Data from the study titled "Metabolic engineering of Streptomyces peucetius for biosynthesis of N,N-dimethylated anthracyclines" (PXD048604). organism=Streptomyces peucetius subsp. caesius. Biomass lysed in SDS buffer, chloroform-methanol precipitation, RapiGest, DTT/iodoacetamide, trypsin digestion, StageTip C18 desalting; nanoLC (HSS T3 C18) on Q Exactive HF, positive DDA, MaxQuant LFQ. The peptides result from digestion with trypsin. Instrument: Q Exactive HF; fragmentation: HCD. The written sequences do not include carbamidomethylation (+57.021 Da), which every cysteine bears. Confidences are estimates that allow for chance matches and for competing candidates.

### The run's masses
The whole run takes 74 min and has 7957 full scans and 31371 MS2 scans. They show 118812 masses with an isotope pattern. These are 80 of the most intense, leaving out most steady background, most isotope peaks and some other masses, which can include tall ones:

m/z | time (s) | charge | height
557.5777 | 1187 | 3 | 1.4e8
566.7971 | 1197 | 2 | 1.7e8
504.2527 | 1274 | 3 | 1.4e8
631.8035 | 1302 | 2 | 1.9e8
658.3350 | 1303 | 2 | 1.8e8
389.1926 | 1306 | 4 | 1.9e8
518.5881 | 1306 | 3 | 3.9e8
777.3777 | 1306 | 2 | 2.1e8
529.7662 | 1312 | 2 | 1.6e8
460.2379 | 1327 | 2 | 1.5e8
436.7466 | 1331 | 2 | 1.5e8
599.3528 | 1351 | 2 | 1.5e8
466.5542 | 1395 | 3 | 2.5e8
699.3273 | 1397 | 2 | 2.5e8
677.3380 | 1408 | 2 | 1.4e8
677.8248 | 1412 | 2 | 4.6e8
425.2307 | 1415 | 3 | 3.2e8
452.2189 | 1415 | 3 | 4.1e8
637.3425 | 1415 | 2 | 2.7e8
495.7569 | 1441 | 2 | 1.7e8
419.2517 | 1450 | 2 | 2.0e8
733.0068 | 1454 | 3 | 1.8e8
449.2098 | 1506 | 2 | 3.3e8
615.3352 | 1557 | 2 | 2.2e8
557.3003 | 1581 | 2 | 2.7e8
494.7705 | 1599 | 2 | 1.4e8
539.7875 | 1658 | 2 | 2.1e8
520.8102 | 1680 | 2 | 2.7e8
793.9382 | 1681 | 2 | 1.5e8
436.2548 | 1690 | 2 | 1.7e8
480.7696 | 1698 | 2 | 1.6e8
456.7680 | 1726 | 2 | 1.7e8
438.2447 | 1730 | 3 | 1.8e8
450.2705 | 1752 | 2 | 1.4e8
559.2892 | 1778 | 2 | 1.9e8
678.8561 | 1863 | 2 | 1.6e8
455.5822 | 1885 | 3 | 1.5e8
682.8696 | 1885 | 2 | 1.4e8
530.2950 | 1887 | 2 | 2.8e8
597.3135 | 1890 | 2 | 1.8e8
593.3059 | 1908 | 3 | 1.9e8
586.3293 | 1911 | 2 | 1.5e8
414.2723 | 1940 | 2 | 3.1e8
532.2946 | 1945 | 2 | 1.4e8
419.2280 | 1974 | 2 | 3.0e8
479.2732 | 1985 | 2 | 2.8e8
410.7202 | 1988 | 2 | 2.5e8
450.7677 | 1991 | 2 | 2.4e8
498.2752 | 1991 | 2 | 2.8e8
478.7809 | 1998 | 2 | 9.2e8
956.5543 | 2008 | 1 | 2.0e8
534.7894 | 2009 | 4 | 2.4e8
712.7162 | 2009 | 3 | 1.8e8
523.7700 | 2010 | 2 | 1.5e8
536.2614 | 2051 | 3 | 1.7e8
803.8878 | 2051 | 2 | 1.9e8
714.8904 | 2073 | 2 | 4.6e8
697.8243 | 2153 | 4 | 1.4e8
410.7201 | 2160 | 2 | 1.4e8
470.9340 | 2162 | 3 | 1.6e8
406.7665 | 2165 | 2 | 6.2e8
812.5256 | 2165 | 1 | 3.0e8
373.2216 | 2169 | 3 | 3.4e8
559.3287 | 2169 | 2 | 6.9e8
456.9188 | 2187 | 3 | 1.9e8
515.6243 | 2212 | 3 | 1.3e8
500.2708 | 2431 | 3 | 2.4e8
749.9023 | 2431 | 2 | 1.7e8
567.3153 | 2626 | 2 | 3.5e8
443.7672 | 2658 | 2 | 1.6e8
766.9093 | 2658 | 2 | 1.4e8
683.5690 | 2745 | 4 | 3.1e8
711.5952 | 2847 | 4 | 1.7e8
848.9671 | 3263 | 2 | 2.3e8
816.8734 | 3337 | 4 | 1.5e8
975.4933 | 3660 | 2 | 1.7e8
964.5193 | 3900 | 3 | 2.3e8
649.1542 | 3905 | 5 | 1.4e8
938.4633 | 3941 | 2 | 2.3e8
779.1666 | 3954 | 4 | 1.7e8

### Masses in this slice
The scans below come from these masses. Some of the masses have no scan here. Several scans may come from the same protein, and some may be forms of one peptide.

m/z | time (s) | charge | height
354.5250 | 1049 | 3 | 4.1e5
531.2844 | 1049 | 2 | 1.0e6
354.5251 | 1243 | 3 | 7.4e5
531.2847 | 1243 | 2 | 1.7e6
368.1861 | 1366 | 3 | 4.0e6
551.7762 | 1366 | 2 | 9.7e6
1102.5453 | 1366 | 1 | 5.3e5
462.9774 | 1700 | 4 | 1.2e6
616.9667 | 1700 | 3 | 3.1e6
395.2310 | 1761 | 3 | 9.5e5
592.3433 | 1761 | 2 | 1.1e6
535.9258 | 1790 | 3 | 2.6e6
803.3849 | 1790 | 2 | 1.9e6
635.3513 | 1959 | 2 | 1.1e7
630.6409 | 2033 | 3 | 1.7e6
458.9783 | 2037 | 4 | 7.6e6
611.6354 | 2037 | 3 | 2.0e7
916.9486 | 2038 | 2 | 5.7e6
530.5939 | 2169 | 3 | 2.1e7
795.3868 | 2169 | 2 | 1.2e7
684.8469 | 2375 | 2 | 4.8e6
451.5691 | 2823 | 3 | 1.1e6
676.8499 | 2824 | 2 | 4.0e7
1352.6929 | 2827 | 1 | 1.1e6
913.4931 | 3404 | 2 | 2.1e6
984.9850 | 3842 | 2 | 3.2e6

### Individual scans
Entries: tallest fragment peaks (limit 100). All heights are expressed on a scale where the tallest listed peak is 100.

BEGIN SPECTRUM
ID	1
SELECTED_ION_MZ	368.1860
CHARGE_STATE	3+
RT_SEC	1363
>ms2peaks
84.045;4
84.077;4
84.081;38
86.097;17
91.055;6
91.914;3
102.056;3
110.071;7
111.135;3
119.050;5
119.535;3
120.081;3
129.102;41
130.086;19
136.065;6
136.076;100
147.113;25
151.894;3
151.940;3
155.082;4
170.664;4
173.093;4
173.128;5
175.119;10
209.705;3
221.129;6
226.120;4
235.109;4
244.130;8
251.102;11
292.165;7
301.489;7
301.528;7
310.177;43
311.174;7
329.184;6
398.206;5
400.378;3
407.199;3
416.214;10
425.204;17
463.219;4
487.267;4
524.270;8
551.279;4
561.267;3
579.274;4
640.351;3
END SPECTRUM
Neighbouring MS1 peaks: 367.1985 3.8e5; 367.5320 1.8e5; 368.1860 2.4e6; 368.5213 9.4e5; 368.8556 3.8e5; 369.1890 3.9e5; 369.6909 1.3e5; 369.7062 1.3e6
Proposed sequence: DKTAYVDYK - near certain, 99%
Source protein: Small ribosomal subunit protein bS18 (rpsR, A0ABY6I8E0)
Fragment annotation:
m/z 84.081: Imm-K-NH3
m/z 129.102: y1-H2O
m/z 130.086: y1-NH3
m/z 136.076: Imm-Y
m/z 147.113: y1
m/z 173.093: b3 2+
m/z 226.120: b2-H2O
m/z 235.109: internal AY
m/z 244.130: b2
m/z 292.165: y2-H2O
m/z 310.177: y2
m/z 398.206: b4-H2O
m/z 416.214: b4
m/z 425.204: y3
m/z 524.270: y4
m/z 561.267: b5-H2O
m/z 579.274: b5

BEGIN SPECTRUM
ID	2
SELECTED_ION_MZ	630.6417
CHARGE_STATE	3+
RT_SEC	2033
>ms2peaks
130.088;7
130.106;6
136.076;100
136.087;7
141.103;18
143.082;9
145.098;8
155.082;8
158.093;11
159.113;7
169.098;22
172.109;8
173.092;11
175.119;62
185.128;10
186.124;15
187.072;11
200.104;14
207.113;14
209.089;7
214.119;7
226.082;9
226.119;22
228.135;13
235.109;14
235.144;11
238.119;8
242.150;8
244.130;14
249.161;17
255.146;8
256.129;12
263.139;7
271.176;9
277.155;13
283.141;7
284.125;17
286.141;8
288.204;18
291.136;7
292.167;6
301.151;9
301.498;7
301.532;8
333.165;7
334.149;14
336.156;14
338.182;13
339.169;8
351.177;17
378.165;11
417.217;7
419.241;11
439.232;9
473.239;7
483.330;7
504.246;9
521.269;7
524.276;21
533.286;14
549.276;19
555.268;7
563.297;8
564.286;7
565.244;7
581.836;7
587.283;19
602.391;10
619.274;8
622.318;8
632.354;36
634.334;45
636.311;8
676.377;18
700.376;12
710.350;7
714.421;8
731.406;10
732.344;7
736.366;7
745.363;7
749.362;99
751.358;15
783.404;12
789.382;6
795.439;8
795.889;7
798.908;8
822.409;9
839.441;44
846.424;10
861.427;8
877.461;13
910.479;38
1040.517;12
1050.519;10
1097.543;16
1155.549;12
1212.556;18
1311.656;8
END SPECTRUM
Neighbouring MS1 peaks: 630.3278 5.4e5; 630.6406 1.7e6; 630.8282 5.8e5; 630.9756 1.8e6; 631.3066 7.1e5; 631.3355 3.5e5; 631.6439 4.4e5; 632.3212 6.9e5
Proposed sequence: none found

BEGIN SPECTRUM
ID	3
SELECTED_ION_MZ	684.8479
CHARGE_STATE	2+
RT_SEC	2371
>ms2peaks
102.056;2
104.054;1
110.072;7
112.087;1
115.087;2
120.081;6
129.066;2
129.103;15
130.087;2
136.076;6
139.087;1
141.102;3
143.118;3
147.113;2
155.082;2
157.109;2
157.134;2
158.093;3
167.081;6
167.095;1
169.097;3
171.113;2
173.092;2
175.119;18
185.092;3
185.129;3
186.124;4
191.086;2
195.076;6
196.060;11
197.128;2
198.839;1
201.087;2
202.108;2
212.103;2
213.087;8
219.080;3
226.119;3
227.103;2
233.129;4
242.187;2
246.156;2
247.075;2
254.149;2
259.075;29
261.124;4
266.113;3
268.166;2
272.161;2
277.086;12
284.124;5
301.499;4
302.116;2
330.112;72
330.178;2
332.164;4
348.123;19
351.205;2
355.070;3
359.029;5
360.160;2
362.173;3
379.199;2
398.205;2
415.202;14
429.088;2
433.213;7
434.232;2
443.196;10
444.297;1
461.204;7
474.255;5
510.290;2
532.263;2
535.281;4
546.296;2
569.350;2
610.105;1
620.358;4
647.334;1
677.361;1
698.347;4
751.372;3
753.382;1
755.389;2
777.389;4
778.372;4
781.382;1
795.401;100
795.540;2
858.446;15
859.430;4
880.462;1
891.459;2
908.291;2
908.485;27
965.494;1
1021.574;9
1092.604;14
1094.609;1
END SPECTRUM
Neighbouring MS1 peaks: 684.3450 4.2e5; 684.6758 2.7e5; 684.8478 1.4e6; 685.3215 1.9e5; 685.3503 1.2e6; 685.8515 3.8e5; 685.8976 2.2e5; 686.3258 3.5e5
Proposed sequence: EM(+15.99)ALLPYTSTAR - near certain, 99%
Source protein: Small ribosomal subunit protein bS18 (rpsR, A0ABY6I8E0)
Fragment annotation:
m/z 102.056: a1
m/z 104.054: Imm-M
m/z 112.087: Imm-R-NH3
m/z 136.076: Imm-Y
m/z 155.082: internal TA-H2O
m/z 157.109: y1-H2O
m/z 157.134: internal AL-CO
m/z 158.093: y1-NH3
m/z 173.092: internal TA
m/z 175.119: y1
m/z 185.129: internal AL
m/z 191.086: internal M(+15.99)A-CO
m/z 213.087: b2-CH4SO
m/z 219.080: internal M(+15.99)A
m/z 233.129: internal PY-CO
m/z 246.156: y2
m/z 259.075: b2-H2O
m/z 261.124: internal PY
m/z 277.086: b2
m/z 284.124: b3-CH4SO
m/z 330.112: b3-H2O
m/z 330.178: y3-NH3
m/z 332.164: internal M(+15.99)AL
m/z 348.123: b3
m/z 362.173: internal PYT
m/z 398.205: y7 2+
m/z 433.213: a4
m/z 434.232: y4
m/z 443.196: b4-H2O
m/z 461.204: b4
m/z 510.290: b5-CH4SO
m/z 535.281: y5
m/z 698.347: y6
m/z 777.389: y7-H2O
m/z 778.372: y7-NH3
m/z 795.401: y7
m/z 891.459: y8-NH3
m/z 908.485: y8
m/z 1021.574: y9
m/z 1092.604: y10

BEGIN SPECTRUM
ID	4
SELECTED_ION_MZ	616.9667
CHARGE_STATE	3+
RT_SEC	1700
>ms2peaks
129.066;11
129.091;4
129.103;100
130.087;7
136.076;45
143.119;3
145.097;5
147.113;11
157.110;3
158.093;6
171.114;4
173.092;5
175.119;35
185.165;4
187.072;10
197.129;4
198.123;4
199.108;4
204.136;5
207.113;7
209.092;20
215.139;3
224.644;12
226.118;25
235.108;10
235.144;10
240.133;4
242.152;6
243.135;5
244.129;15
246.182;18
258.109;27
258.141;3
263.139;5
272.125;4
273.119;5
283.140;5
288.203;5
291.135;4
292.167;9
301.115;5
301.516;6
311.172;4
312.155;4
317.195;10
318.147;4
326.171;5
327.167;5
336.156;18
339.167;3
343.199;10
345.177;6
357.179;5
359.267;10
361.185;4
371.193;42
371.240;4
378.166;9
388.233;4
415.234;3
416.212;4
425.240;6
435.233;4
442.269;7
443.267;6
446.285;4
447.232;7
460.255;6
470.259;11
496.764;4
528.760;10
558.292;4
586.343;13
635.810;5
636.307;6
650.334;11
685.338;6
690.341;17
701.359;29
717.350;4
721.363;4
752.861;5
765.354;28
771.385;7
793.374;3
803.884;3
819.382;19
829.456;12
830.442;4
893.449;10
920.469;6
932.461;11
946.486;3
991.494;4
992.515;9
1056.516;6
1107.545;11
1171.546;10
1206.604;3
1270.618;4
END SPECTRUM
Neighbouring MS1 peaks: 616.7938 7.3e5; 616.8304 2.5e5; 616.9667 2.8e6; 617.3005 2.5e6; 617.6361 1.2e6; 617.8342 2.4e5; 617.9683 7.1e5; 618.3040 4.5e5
Compared with scan 1, this peptide measures about 746.34 Da heavier. Recurring here: scan 1's b2, b3 2+ and b4. Moved by the same mass: scan 1's y1 to 893.449 (y7 here), y2 to 1056.516 (y8 here), y3 to 1171.546 (y9 here), y4 to 1270.618 (y10 here).
Proposed sequence: DKTAYVDYKDTNM(+15.99)LR - near certain, 99%
Source protein: Small ribosomal subunit protein bS18 (rpsR, A0ABY6I8E0)
Fragment annotation:
m/z 136.076: Imm-Y
m/z 157.110: y1-H2O
m/z 158.093: y1-NH3
m/z 173.092: b3 2+
m/z 175.119: y1
m/z 226.118: b2-H2O
m/z 244.129: b2
m/z 288.203: y2
m/z 318.147: internal TAY-H2O
m/z 327.167: b3-H2O
m/z 336.156: internal TAY
m/z 345.177: b3
m/z 371.240: y3-CH4SO
m/z 378.166: internal YVD
m/z 415.234: y7-CH4SO 2+
m/z 416.212: b4
m/z 435.233: y3
m/z 447.232: y7 2+
m/z 496.764: y8-CH4SO 2+
m/z 528.760: y8 2+
m/z 635.810: y10 2+
m/z 636.307: y10 2+ iso1
m/z 650.334: y5
m/z 685.338: y11-CH4SO 2+
m/z 701.359: y6-CH4SO
m/z 717.350: y11 2+
m/z 752.861: y12 2+
m/z 765.354: y6
m/z 793.374: b7
m/z 829.456: y7-CH4SO
m/z 893.449: y7
m/z 992.515: y8-CH4SO
m/z 1056.516: y8
m/z 1107.545: y9-CH4SO
m/z 1171.546: y9
m/z 1270.618: y10
Probably mixed in: GGGELETEVADR (2+), giving b4 301.115, y3 361.185, y4 460.255, y6 690.341, y7 819.382

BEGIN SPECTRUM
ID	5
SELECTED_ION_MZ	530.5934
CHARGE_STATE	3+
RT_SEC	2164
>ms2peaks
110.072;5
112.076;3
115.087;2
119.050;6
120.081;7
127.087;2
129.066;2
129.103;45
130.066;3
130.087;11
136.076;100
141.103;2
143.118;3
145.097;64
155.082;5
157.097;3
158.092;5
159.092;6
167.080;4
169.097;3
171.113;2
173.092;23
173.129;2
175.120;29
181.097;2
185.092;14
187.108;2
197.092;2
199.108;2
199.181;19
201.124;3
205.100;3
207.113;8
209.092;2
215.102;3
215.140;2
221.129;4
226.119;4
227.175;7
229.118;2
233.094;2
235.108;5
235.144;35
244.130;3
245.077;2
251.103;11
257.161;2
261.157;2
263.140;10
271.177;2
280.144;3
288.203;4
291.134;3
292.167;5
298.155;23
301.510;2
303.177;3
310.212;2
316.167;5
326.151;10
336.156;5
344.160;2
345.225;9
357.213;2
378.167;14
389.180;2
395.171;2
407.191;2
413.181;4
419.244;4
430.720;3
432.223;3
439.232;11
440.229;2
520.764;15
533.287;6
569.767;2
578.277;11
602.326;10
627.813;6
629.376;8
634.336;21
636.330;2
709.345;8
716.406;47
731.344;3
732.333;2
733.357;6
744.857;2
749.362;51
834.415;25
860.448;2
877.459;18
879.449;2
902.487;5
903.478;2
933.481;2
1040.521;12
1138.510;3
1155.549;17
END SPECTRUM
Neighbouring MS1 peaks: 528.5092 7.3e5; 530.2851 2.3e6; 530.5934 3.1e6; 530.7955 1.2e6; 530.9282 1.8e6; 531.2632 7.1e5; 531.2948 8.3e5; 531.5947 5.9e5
Compared with scan 4, the neutral mass is about 259.12 Da lighter. Shared peaks include scan 4's y1 and y2. Moved by the same mass: that scan's y7 to 634.336 (y5 here).
Proposed sequence: TAYVDYKDTNMLR - near certain, 99%
Source protein: Small ribosomal subunit protein bS18 (rpsR, A0ABY6I8E0)
Fragment annotation:
m/z 136.076: Imm-Y
m/z 145.097: a2
m/z 155.082: b2-H2O
m/z 158.092: y1-NH3
m/z 173.092: b2
m/z 175.120: y1
m/z 187.108: internal VD-CO
m/z 207.113: internal AY-CO
m/z 215.102: internal VD
m/z 235.108: internal AY
m/z 235.144: internal YV-CO
m/z 244.130: internal KD
m/z 263.140: internal YV
m/z 271.177: y2-NH3
m/z 288.203: y2
m/z 292.167: internal YK
m/z 336.156: b3
m/z 378.167: internal YVD
m/z 407.191: internal DYK
m/z 419.244: y3
m/z 430.720: y7-NH3 2+
m/z 439.232: y7 2+
m/z 520.764: y8 2+
m/z 533.287: y4
m/z 569.767: y9-NH3 2+
m/z 578.277: y9 2+
m/z 627.813: y10 2+
m/z 634.336: y5
m/z 709.345: y11 2+
m/z 732.333: y6-NH3
m/z 744.857: y12 2+
m/z 749.362: y6
m/z 877.459: y7
m/z 1040.521: y8
m/z 1155.549: y9

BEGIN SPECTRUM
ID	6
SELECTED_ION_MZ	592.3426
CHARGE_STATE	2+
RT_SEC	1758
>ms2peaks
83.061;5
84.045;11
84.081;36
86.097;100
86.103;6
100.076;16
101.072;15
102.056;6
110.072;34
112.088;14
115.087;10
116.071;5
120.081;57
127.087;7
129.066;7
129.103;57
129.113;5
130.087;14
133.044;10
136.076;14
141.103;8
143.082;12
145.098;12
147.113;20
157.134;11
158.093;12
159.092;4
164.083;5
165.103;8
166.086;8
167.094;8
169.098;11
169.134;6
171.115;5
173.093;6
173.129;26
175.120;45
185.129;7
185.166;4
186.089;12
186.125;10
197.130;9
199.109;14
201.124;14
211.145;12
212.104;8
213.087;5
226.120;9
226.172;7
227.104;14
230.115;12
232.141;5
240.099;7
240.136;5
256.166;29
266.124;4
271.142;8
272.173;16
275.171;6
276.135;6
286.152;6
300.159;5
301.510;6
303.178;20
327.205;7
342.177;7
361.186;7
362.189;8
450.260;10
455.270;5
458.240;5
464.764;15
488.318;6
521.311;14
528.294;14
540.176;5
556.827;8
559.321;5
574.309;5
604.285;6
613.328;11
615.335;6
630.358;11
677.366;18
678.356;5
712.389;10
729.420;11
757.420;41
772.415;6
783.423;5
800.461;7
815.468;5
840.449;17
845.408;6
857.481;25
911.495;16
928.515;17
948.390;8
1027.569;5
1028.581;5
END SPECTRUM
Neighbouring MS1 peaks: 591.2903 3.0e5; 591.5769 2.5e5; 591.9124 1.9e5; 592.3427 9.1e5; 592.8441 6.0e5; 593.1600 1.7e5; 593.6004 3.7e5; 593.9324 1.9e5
Proposed sequence: AAIAGAVAMRPR - near certain, 99%
Source protein: ABC transporter ATP-binding protein (OGH68_02460, A0ABY6IH71)
Fragment annotation:
m/z 86.097: Imm-L/I
m/z 112.088: Imm-R-NH3
m/z 115.087: a2
m/z 129.113: Imm-R
m/z 143.082: b2
m/z 158.093: y1-NH3
m/z 175.120: y1
m/z 256.166: b3
m/z 272.173: y2
m/z 327.205: b4
m/z 455.270: b6
m/z 464.764: y9 2+
m/z 521.311: y10 2+
m/z 556.827: y11 2+
m/z 559.321: y4
m/z 613.328: y5-NH3
m/z 630.358: y5
m/z 712.389: y6-NH3
m/z 729.420: y6
m/z 783.423: y7-NH3
m/z 800.461: y7
m/z 840.449: y8-NH3
m/z 857.481: y8
m/z 911.495: y9-NH3
m/z 928.515: y9

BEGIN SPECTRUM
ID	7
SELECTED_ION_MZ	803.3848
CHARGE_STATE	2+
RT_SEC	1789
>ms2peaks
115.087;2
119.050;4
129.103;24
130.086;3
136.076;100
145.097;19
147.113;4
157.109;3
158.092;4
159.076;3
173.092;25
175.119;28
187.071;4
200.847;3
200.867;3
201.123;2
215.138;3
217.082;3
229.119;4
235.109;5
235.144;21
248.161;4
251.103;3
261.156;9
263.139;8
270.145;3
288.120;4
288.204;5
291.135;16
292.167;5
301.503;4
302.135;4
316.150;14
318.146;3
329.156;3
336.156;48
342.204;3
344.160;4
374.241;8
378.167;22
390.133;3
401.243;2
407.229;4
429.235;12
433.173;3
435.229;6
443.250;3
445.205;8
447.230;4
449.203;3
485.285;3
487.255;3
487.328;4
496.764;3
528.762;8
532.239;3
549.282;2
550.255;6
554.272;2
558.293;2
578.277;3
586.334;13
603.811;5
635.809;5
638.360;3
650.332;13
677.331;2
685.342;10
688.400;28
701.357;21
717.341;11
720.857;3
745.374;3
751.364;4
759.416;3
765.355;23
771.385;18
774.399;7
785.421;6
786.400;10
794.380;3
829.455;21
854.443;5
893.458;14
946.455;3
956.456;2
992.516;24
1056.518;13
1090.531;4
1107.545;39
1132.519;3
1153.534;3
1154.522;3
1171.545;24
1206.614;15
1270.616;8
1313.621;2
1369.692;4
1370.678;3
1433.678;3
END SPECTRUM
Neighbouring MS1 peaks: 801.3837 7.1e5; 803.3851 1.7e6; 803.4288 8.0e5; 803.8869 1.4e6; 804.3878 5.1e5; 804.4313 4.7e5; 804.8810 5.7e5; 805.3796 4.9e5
Against scan 5, the neutral mass is about 16.00 Da heavier. Recurring here: scan 5's b2, b3, y1 and y2. Shifted by that mass, divided by the ion's charge: scan 5's y4 to 549.282, y5 to 650.332, y6 to 765.355, y7 to 893.458, y7 2+ to 447.230.
Proposed sequence: TAYVDYKDTNM(+15.99)LR - near certain, 99%
Source protein: Small ribosomal subunit protein bS18 (rpsR, A0ABY6I8E0)
Fragment annotation:
m/z 136.076: Imm-Y
m/z 145.097: a2
m/z 157.109: y1-H2O
m/z 158.092: y1-NH3
m/z 173.092: b2
m/z 175.119: y1
m/z 217.082: internal DT
m/z 235.109: internal AY
m/z 235.144: internal YV-CO
m/z 263.139: internal YV
m/z 288.204: y2
m/z 292.167: internal YK
m/z 318.146: b3-H2O
m/z 336.156: b3
m/z 378.167: internal YVD
m/z 407.229: a4
m/z 435.229: b4
m/z 447.230: y7 2+
m/z 449.203: internal AYVD
m/z 485.285: y4-CH4SO
m/z 496.764: y8-CH4SO 2+
m/z 528.762: y8 2+
m/z 532.239: b5-H2O
m/z 549.282: y4
m/z 550.255: b5
m/z 586.334: y5-CH4SO
m/z 603.811: y10-CH4SO 2+
m/z 635.809: y10 2+
m/z 650.332: y5
m/z 685.342: y11-CH4SO 2+
m/z 701.357: y6-CH4SO
m/z 717.341: y11 2+
m/z 765.355: y6
m/z 771.385: prec-CH4SO 2+
m/z 794.380: prec-H2O 2+
m/z 829.455: y7-CH4SO
m/z 893.458: y7
m/z 992.516: y8-CH4SO
m/z 1056.518: y8
m/z 1107.545: y9-CH4SO
m/z 1206.614: y10-CH4SO
m/z 1270.616: y10
m/z 1433.678: y11

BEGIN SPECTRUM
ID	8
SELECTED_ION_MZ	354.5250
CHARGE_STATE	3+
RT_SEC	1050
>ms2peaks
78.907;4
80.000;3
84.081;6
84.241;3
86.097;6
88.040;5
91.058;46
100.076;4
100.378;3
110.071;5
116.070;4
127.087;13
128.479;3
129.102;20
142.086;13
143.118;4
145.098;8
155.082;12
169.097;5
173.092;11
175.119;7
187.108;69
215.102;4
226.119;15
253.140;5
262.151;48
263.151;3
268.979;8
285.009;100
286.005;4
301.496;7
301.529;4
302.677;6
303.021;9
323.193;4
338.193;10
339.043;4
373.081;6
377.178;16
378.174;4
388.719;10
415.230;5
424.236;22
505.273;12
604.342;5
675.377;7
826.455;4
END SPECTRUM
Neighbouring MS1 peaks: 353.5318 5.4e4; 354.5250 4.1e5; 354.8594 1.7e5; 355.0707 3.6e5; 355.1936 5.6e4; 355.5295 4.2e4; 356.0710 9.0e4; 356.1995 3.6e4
Proposed sequence: DVATAVKN(+0.98)SR - near certain, 99%
Source protein: Small ribosomal subunit protein bS18 (rpsR, A0ABY6I8E0)
Fragment annotation:
m/z 84.081: Imm-K-NH3
m/z 88.040: a1
m/z 175.119: y1
m/z 187.108: a2
m/z 215.102: b2
m/z 253.140: y4 2+
m/z 262.151: y2
m/z 302.677: y5 2+
m/z 338.193: y6 2+
m/z 377.178: y3
m/z 388.719: y7 2+
m/z 415.230: y8-H2O 2+
m/z 424.236: y8 2+
m/z 505.273: y4
m/z 604.342: y5
m/z 675.377: y6

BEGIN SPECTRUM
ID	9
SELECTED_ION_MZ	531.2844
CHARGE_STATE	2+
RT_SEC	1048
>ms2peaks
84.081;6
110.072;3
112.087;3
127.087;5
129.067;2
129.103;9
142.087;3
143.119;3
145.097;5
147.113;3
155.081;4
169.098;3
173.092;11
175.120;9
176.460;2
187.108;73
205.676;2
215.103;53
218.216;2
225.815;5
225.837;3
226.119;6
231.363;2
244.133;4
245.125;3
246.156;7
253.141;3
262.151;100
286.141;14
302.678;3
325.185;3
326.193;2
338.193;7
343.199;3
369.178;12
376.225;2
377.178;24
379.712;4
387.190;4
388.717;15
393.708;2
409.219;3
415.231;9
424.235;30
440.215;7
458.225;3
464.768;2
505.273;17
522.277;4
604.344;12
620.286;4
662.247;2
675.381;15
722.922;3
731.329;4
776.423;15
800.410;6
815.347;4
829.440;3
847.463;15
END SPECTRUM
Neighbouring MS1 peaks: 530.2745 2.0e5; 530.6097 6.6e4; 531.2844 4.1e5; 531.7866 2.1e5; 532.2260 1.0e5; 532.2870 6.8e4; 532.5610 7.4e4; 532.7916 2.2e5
Same neutral mass as scan 8, in a different charge state and at about the same time. Shared peaks include scan 8's y3, y4, y5, y5 2+, y6, y6 2+, y7 2+ and y8 2+.
Proposed sequence: DVATAVKN(+0.98)SR - near certain, 99%
Source protein: Small ribosomal subunit protein bS18 (rpsR, A0ABY6I8E0)
Fragment annotation:
m/z 84.081: Imm-K-NH3
m/z 112.087: Imm-R-NH3
m/z 145.097: internal AT-CO
m/z 155.081: internal AT-H2O
m/z 173.092: internal AT
m/z 175.120: y1
m/z 187.108: a2
m/z 215.103: b2
m/z 245.125: y2-NH3
m/z 262.151: y2
m/z 286.141: b3
m/z 302.678: y5 2+
m/z 338.193: y6 2+
m/z 343.199: b7 2+
m/z 369.178: b4-H2O
m/z 377.178: y3
m/z 379.712: y7-H2O 2+
m/z 387.190: b4
m/z 388.717: y7 2+
m/z 415.231: y8-H2O 2+
m/z 424.235: y8 2+
m/z 440.215: b5-H2O
m/z 458.225: b5
m/z 464.768: y9-H2O 2+
m/z 505.273: y4
m/z 522.277: prec-H2O 2+
m/z 604.344: y5
m/z 675.381: y6
m/z 776.423: y7
m/z 800.410: b8
m/z 847.463: y8

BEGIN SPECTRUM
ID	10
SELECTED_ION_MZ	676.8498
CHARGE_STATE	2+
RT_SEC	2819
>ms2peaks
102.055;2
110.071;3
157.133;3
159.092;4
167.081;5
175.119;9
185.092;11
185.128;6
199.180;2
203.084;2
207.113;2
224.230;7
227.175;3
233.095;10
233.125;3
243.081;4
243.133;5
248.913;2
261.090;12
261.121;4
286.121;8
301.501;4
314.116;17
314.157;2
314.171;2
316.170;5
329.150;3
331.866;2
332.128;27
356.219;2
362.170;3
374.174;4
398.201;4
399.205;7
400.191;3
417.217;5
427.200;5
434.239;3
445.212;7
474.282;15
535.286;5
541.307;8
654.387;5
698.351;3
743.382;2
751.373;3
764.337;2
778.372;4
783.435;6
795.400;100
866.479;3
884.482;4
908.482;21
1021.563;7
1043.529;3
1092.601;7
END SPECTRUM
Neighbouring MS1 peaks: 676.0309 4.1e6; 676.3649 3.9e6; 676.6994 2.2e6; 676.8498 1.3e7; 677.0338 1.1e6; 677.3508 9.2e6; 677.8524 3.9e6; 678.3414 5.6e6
Relative to scan 3, the neutral mass is about 16.00 Da lighter. Shared peaks include that scan's y4, y5, y6, y7, y7 2+, y8, y9 and y10. Shifted by that mass: scan 3's b2 to 261.090, b3 to 332.128, b4 to 445.212.
Proposed sequence: EMALLPYTSTAR - near certain, 99%
Source protein: Small ribosomal subunit protein bS18 (rpsR, A0ABY6I8E0)
Fragment annotation:
m/z 102.055: a1
m/z 157.133: internal AL-CO
m/z 175.119: y1
m/z 185.128: internal AL
m/z 199.180: internal LL-CO
m/z 203.084: internal MA
m/z 227.175: internal LL
m/z 233.095: a2
m/z 243.081: b2-H2O
m/z 261.090: b2
m/z 314.116: b3-H2O
m/z 316.170: internal MAL
m/z 332.128: b3
m/z 362.170: internal PYT
m/z 398.201: y7 2+
m/z 417.217: y4-NH3
m/z 427.200: b4-H2O
m/z 434.239: y4
m/z 445.212: b4
m/z 535.286: y5
m/z 698.351: y6
m/z 778.372: y7-NH3
m/z 795.400: y7
m/z 908.482: y8
m/z 1021.563: y9
m/z 1092.601: y10
Probably mixed in: RVDAVIETVGAATWSHSVK (3+), giving b5 541.307, y6 743.382, b7 783.435, b8 884.482, y10 1043.529

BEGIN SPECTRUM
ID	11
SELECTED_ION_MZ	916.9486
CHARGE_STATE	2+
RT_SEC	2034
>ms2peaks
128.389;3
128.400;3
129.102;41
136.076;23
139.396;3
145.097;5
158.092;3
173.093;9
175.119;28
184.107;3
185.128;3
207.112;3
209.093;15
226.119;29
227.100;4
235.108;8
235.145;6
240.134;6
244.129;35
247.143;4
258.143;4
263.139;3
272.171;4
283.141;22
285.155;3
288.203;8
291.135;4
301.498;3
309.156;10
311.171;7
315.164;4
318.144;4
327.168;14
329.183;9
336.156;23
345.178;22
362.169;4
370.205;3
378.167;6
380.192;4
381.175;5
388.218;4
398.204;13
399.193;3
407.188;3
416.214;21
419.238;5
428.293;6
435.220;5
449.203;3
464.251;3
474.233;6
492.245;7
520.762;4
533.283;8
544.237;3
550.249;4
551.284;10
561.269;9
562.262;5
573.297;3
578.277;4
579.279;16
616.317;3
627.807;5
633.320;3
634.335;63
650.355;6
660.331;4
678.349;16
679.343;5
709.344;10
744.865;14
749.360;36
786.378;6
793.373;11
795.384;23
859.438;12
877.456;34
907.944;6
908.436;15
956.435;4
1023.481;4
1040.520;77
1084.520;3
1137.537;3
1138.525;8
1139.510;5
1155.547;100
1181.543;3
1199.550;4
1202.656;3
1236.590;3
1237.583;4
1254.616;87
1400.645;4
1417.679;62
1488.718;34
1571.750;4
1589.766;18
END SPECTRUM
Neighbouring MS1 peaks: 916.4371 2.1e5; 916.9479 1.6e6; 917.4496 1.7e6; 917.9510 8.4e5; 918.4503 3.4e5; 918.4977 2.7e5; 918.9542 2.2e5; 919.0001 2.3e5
Relative to scan 4, this peptide measures about 16.00 Da lighter. Shared peaks include that scan's b2, b3, b4, b7, y1 and y2. Moved by the same mass, divided by the ion's charge: scan 4's y5 to 634.335, y6 to 749.360, y7 to 877.456, y8 to 1040.520, y8 2+ to 520.762.
Proposed sequence: DKTAYVDYKDTNMLR - near certain, 99%
Source protein: Small ribosomal subunit protein bS18 (rpsR, A0ABY6I8E0)
Fragment annotation:
m/z 136.076: Imm-Y
m/z 145.097: internal TA-CO
m/z 158.092: y1-NH3
m/z 173.093: internal TA
m/z 175.119: y1
m/z 207.112: internal AY-CO
m/z 226.119: b2-H2O
m/z 227.100: b2-NH3
m/z 235.108: internal AY
m/z 235.145: internal YV-CO
m/z 244.129: b2
m/z 263.139: internal YV
m/z 288.203: y2
m/z 318.144: internal TAY-H2O
m/z 327.168: b3-H2O
m/z 336.156: internal TAY
m/z 345.178: b3
m/z 378.167: internal YVD
m/z 388.218: a4
m/z 398.204: b4-H2O
m/z 416.214: b4
m/z 435.220: internal TAYV
m/z 449.203: internal AYVD
m/z 464.251: internal KTAY
m/z 520.762: y8 2+
m/z 533.283: y4
m/z 551.284: a5
m/z 561.269: b5-H2O
m/z 578.277: y9 2+
m/z 579.279: b5
m/z 627.807: y10 2+
m/z 634.335: y5
m/z 650.355: a6
m/z 660.331: b6-H2O
m/z 678.349: b6
m/z 709.344: y11 2+
m/z 744.865: y12 2+
m/z 749.360: y6
m/z 786.378: y13-H2O 2+
m/z 793.373: b7
m/z 795.384: y13 2+
m/z 859.438: y14 2+
m/z 877.456: y7
m/z 907.944: prec-H2O 2+
m/z 908.436: prec-NH3 2+
m/z 956.435: b8
m/z 1040.520: y8
m/z 1137.537: y9-H2O
m/z 1138.525: y9-NH3
m/z 1155.547: y9
m/z 1181.543: b10-H2O
m/z 1199.550: b10
m/z 1237.583: y10-NH3
m/z 1254.616: y10
m/z 1400.645: y11-NH3
m/z 1417.679: y11
m/z 1488.718: y12
m/z 1571.750: y13-H2O
m/z 1589.766: y13

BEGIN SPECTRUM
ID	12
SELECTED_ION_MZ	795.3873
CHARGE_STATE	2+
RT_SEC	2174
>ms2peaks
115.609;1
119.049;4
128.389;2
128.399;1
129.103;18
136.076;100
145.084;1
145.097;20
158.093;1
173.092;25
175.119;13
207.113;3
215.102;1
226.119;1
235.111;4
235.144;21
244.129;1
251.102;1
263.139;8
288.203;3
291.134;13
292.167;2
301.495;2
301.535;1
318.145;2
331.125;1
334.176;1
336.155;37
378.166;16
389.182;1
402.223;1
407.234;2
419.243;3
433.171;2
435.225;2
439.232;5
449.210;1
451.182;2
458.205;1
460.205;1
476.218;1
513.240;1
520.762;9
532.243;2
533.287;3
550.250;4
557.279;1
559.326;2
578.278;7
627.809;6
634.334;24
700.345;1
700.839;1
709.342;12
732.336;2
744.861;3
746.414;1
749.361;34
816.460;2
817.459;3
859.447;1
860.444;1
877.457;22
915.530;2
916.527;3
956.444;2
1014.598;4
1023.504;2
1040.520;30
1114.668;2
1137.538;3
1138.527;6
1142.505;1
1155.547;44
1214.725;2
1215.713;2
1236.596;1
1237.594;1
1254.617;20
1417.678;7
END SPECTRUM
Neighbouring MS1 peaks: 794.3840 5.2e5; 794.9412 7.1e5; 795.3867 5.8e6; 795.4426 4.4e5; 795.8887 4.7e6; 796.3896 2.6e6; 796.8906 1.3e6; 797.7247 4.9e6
Same neutral mass as scan 5, in a different charge state and at about the same time. Shared peaks include scan 5's y7 2+, y8, y8 2+, y9, y9 2+, y10 2+, y11 2+ and y12 2+.
Proposed sequence: TAYVDYKDTNMLR - near certain, 99%
Source protein: Small ribosomal subunit protein bS18 (rpsR, A0ABY6I8E0)
Fragment annotation:
m/z 136.076: Imm-Y
m/z 145.097: a2
m/z 158.093: y1-NH3
m/z 173.092: b2
m/z 175.119: y1
m/z 215.102: internal VD
m/z 235.144: internal YV-CO
m/z 244.129: internal KD
m/z 263.139: internal YV
m/z 288.203: y2
m/z 292.167: internal YK
m/z 318.145: b3-H2O
m/z 331.125: internal DTN
m/z 334.176: internal AYV
m/z 336.155: b3
m/z 378.166: internal YVD
m/z 419.243: y3
m/z 435.225: b4
m/z 439.232: y7 2+
m/z 520.762: y8 2+
m/z 532.243: b5-H2O
m/z 533.287: y4
m/z 550.250: b5
m/z 578.278: y9 2+
m/z 627.809: y10 2+
m/z 634.334: y5
m/z 700.345: y11-H2O 2+
m/z 709.342: y11 2+
m/z 732.336: y6-NH3
m/z 744.861: y12 2+
m/z 749.361: y6
m/z 859.447: y7-H2O
m/z 877.457: y7
m/z 956.444: b8
m/z 1040.520: y8
m/z 1137.538: y9-H2O
m/z 1138.527: y9-NH3
m/z 1155.547: y9
m/z 1236.596: y10-H2O
m/z 1237.594: y10-NH3
m/z 1254.617: y10
m/z 1417.678: y11

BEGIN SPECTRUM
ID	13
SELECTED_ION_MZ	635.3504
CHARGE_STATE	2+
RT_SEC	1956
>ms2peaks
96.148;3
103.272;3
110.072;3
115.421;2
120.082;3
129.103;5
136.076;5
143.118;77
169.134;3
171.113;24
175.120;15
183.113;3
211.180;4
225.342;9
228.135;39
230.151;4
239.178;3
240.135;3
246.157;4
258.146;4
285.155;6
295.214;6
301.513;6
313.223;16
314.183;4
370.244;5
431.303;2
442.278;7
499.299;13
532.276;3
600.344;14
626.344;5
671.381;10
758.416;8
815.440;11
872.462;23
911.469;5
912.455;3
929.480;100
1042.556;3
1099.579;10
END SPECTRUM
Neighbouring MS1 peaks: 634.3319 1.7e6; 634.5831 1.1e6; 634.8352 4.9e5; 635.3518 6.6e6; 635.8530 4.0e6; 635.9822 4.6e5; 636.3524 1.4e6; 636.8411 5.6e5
Proposed sequence: GIGIGGGSATGPVAR - near certain, 99%
Fragment annotation:
m/z 143.118: a2
m/z 171.113: b2
m/z 175.120: y1
m/z 228.135: b3
m/z 246.157: y2
m/z 285.155: internal GIGG
m/z 442.278: y4
m/z 499.299: y5
m/z 600.344: y6
m/z 626.344: prec-H2O 2+
m/z 671.381: y7
m/z 758.416: y8
m/z 815.440: y9
m/z 872.462: y10
m/z 911.469: y11-H2O
m/z 912.455: y11-NH3
m/z 929.480: y11
m/z 1042.556: y12
m/z 1099.579: y13

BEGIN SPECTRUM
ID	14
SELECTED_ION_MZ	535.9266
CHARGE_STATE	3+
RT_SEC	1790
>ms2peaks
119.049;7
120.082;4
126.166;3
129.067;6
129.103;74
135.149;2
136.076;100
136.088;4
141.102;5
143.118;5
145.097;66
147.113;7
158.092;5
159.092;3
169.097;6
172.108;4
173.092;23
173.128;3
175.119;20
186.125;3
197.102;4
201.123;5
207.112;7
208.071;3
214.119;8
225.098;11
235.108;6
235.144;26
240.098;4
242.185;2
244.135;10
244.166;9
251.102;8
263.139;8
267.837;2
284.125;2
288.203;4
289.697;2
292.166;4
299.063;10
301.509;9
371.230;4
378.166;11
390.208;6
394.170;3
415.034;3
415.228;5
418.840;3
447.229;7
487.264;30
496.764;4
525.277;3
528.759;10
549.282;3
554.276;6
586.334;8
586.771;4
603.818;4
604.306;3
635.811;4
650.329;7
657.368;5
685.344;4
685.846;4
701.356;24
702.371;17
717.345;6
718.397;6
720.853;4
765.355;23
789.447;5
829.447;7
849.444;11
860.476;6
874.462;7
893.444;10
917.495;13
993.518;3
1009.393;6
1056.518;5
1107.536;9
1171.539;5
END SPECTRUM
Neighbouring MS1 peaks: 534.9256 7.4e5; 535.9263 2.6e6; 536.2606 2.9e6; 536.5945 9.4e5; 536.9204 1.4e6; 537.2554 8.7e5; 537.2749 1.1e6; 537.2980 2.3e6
The same neutral mass as scan 7, at another charge and at about the same time. Recurring here: that scan's y5, y6, y7, y7 2+, y8, y8 2+, y10 2+ and y11 2+.
Proposed sequence: TAYVDYKDTNM(+15.99)LR - near certain, 99%
Source protein: Small ribosomal subunit protein bS18 (rpsR, A0ABY6I8E0)
Fragment annotation:
m/z 136.076: Imm-Y
m/z 145.097: a2
m/z 158.092: y1-NH3
m/z 173.092: b2
m/z 175.119: y1
m/z 288.203: y2
m/z 378.166: internal YVD
m/z 415.228: y7-CH4SO 2+
m/z 447.229: y7 2+
m/z 496.764: y8-CH4SO 2+
m/z 528.759: y8 2+
m/z 549.282: y4
m/z 586.334: y5-CH4SO
m/z 635.811: y10 2+
m/z 650.329: y5
m/z 685.344: y11-CH4SO 2+
m/z 685.846: y11-CH4SO 2+ iso1
m/z 701.356: y6-CH4SO
m/z 717.345: y11 2+
m/z 765.355: y6
m/z 829.447: y7-CH4SO
m/z 893.444: y7
m/z 1056.518: y8
m/z 1107.536: y9-CH4SO
m/z 1171.539: b10

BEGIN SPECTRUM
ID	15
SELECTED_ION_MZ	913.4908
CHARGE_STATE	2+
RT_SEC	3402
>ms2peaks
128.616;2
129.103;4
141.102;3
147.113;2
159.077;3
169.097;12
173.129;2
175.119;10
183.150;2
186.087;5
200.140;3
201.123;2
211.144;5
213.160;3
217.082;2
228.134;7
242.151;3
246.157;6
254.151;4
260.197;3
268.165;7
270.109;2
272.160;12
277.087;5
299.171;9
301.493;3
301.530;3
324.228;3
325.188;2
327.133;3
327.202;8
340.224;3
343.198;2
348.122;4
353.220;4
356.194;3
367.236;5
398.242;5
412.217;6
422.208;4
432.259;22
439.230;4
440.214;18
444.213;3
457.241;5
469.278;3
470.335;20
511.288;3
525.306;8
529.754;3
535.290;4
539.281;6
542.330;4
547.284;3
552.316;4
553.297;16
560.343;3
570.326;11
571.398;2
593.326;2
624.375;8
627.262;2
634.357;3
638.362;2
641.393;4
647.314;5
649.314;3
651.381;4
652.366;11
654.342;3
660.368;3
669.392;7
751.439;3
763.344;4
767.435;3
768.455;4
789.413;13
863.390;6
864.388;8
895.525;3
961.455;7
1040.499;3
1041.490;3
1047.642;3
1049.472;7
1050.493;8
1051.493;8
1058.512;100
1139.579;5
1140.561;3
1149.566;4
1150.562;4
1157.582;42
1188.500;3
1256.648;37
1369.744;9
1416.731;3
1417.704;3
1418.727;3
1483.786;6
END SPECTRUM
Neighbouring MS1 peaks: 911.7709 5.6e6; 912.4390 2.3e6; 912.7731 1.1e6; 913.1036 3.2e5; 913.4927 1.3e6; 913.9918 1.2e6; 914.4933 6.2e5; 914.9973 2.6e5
Proposed sequence: TGLANLVVPGDELDSAVR - near certain, 99%
Fragment annotation:
m/z 159.077: b2
m/z 175.119: y1
m/z 186.087: internal AN
m/z 200.140: internal NL-CO
m/z 213.160: internal LV
m/z 228.134: internal NL
m/z 242.151: internal GLA
m/z 254.151: b3-H2O
m/z 270.109: internal PGD
m/z 272.160: b3
m/z 299.171: internal LAN
m/z 325.188: b4-H2O
m/z 327.202: internal NLV
m/z 343.198: b4
m/z 353.220: internal VVPG
m/z 356.194: internal GLAN
m/z 398.242: internal ANLV
m/z 432.259: y4
m/z 439.230: b5-H2O
m/z 440.214: b5-NH3
m/z 457.241: b5
m/z 529.754: y10 2+
m/z 542.330: a6
m/z 547.284: y5
m/z 552.316: b6-H2O
m/z 553.297: b6-NH3
m/z 570.326: b6
m/z 627.262: internal PGDELD
m/z 651.381: b7-H2O
m/z 652.366: b7-NH3
m/z 660.368: y6
m/z 669.392: b7
m/z 751.439: b8-NH3
m/z 768.455: b8
m/z 789.413: y7
m/z 961.455: y9
m/z 1040.499: y10-H2O
m/z 1041.490: y10-NH3
m/z 1058.512: y10
m/z 1139.579: y11-H2O
m/z 1140.561: y11-NH3
m/z 1157.582: y11
m/z 1256.648: y12
m/z 1369.744: y13
m/z 1483.786: y14

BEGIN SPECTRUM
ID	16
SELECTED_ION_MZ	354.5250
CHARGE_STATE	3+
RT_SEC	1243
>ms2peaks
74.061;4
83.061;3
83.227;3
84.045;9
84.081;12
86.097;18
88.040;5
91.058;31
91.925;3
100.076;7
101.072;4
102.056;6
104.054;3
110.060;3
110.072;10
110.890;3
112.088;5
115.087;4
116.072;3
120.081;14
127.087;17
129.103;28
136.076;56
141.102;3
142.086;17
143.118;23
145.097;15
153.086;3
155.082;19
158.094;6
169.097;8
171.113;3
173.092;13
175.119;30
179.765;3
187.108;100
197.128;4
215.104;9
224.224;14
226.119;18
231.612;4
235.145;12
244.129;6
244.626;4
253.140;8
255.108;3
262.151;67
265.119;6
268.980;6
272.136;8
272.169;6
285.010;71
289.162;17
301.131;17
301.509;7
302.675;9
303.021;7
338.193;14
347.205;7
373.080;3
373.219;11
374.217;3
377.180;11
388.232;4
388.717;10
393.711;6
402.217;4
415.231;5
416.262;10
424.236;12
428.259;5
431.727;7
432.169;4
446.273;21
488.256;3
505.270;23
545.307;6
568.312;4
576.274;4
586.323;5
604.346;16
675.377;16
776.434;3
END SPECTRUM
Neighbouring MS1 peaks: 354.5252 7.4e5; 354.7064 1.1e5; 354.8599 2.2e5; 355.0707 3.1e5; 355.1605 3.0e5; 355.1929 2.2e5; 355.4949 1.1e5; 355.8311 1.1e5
The same precursor as scan 8, but 3 min later. Shared peaks include scan 8's y4, y4 2+, y5, y5 2+, y6, y6 2+, y7 2+ and y8 2+.
Proposed sequence: DVATAVKN(+0.98)SR - near certain, 99%
Source protein: Small ribosomal subunit protein bS18 (rpsR, A0ABY6I8E0)
Fragment annotation:
m/z 74.061: Imm-T
m/z 84.081: Imm-K-NH3
m/z 88.040: a1
m/z 112.088: Imm-R-NH3
m/z 158.094: y1-NH3
m/z 175.119: y1
m/z 187.108: a2
m/z 215.104: b2
m/z 226.119: internal ATA-H2O
m/z 244.129: internal ATA
m/z 244.626: y4-NH3 2+
m/z 253.140: y4 2+
m/z 262.151: y2
m/z 302.675: y5 2+
m/z 338.193: y6 2+
m/z 377.180: y3
m/z 388.717: y7 2+
m/z 415.231: y8-H2O 2+
m/z 424.236: y8 2+
m/z 505.270: y4
m/z 586.323: y5-H2O
m/z 604.346: y5
m/z 675.377: y6
m/z 776.434: y7

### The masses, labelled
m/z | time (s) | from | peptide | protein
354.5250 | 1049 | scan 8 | DVATAVKN(+0.98)SR | rpsR
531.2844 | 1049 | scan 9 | DVATAVKN(+0.98)SR | rpsR
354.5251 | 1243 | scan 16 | DVATAVKN(+0.98)SR | rpsR
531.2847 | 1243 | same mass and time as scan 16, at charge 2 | DVATAVKN(+0.98)SR | rpsR
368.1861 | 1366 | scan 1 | DKTAYVDYK | rpsR
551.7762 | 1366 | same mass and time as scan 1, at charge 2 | DKTAYVDYK | rpsR
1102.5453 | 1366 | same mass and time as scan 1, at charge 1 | DKTAYVDYK | rpsR
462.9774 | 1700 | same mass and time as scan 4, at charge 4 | DKTAYVDYKDTNM(+15.99)LR | rpsR
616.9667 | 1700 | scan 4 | DKTAYVDYKDTNM(+15.99)LR | rpsR
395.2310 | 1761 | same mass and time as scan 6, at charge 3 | AAIAGAVAMRPR | ABC transporter ATP-binding protein (A0ABY6IH71)
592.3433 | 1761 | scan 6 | AAIAGAVAMRPR | ABC transporter ATP-binding protein (A0ABY6IH71)
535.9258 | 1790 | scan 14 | TAYVDYKDTNM(+15.99)LR | rpsR
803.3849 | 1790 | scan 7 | TAYVDYKDTNM(+15.99)LR | rpsR
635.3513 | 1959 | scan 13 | GIGIGGGSATGPVAR | -
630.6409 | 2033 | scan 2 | unknown | -
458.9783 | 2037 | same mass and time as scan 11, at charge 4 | DKTAYVDYKDTNMLR | rpsR
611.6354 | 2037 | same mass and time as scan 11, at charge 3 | DKTAYVDYKDTNMLR | rpsR
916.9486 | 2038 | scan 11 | DKTAYVDYKDTNMLR | rpsR
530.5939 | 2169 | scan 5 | TAYVDYKDTNMLR | rpsR
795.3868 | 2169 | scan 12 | TAYVDYKDTNMLR | rpsR
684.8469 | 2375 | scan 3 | EM(+15.99)ALLPYTSTAR | rpsR
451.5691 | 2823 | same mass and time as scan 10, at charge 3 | EMALLPYTSTAR | rpsR
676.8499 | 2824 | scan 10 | EMALLPYTSTAR | rpsR
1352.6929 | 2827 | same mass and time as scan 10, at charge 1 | EMALLPYTSTAR | rpsR
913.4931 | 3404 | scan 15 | TGLANLVVPGDELDSAVR | -
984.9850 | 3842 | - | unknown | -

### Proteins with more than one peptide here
- Scans 1, 3, 4, 5, 7, 8, 9, 10, 11, 12, 14 and 16: 5 peptides of Small ribosomal subunit protein bS18 (rpsR, A0ABY6I8E0). These scans cover residues 19-33 and 57-78 of its 78 residues.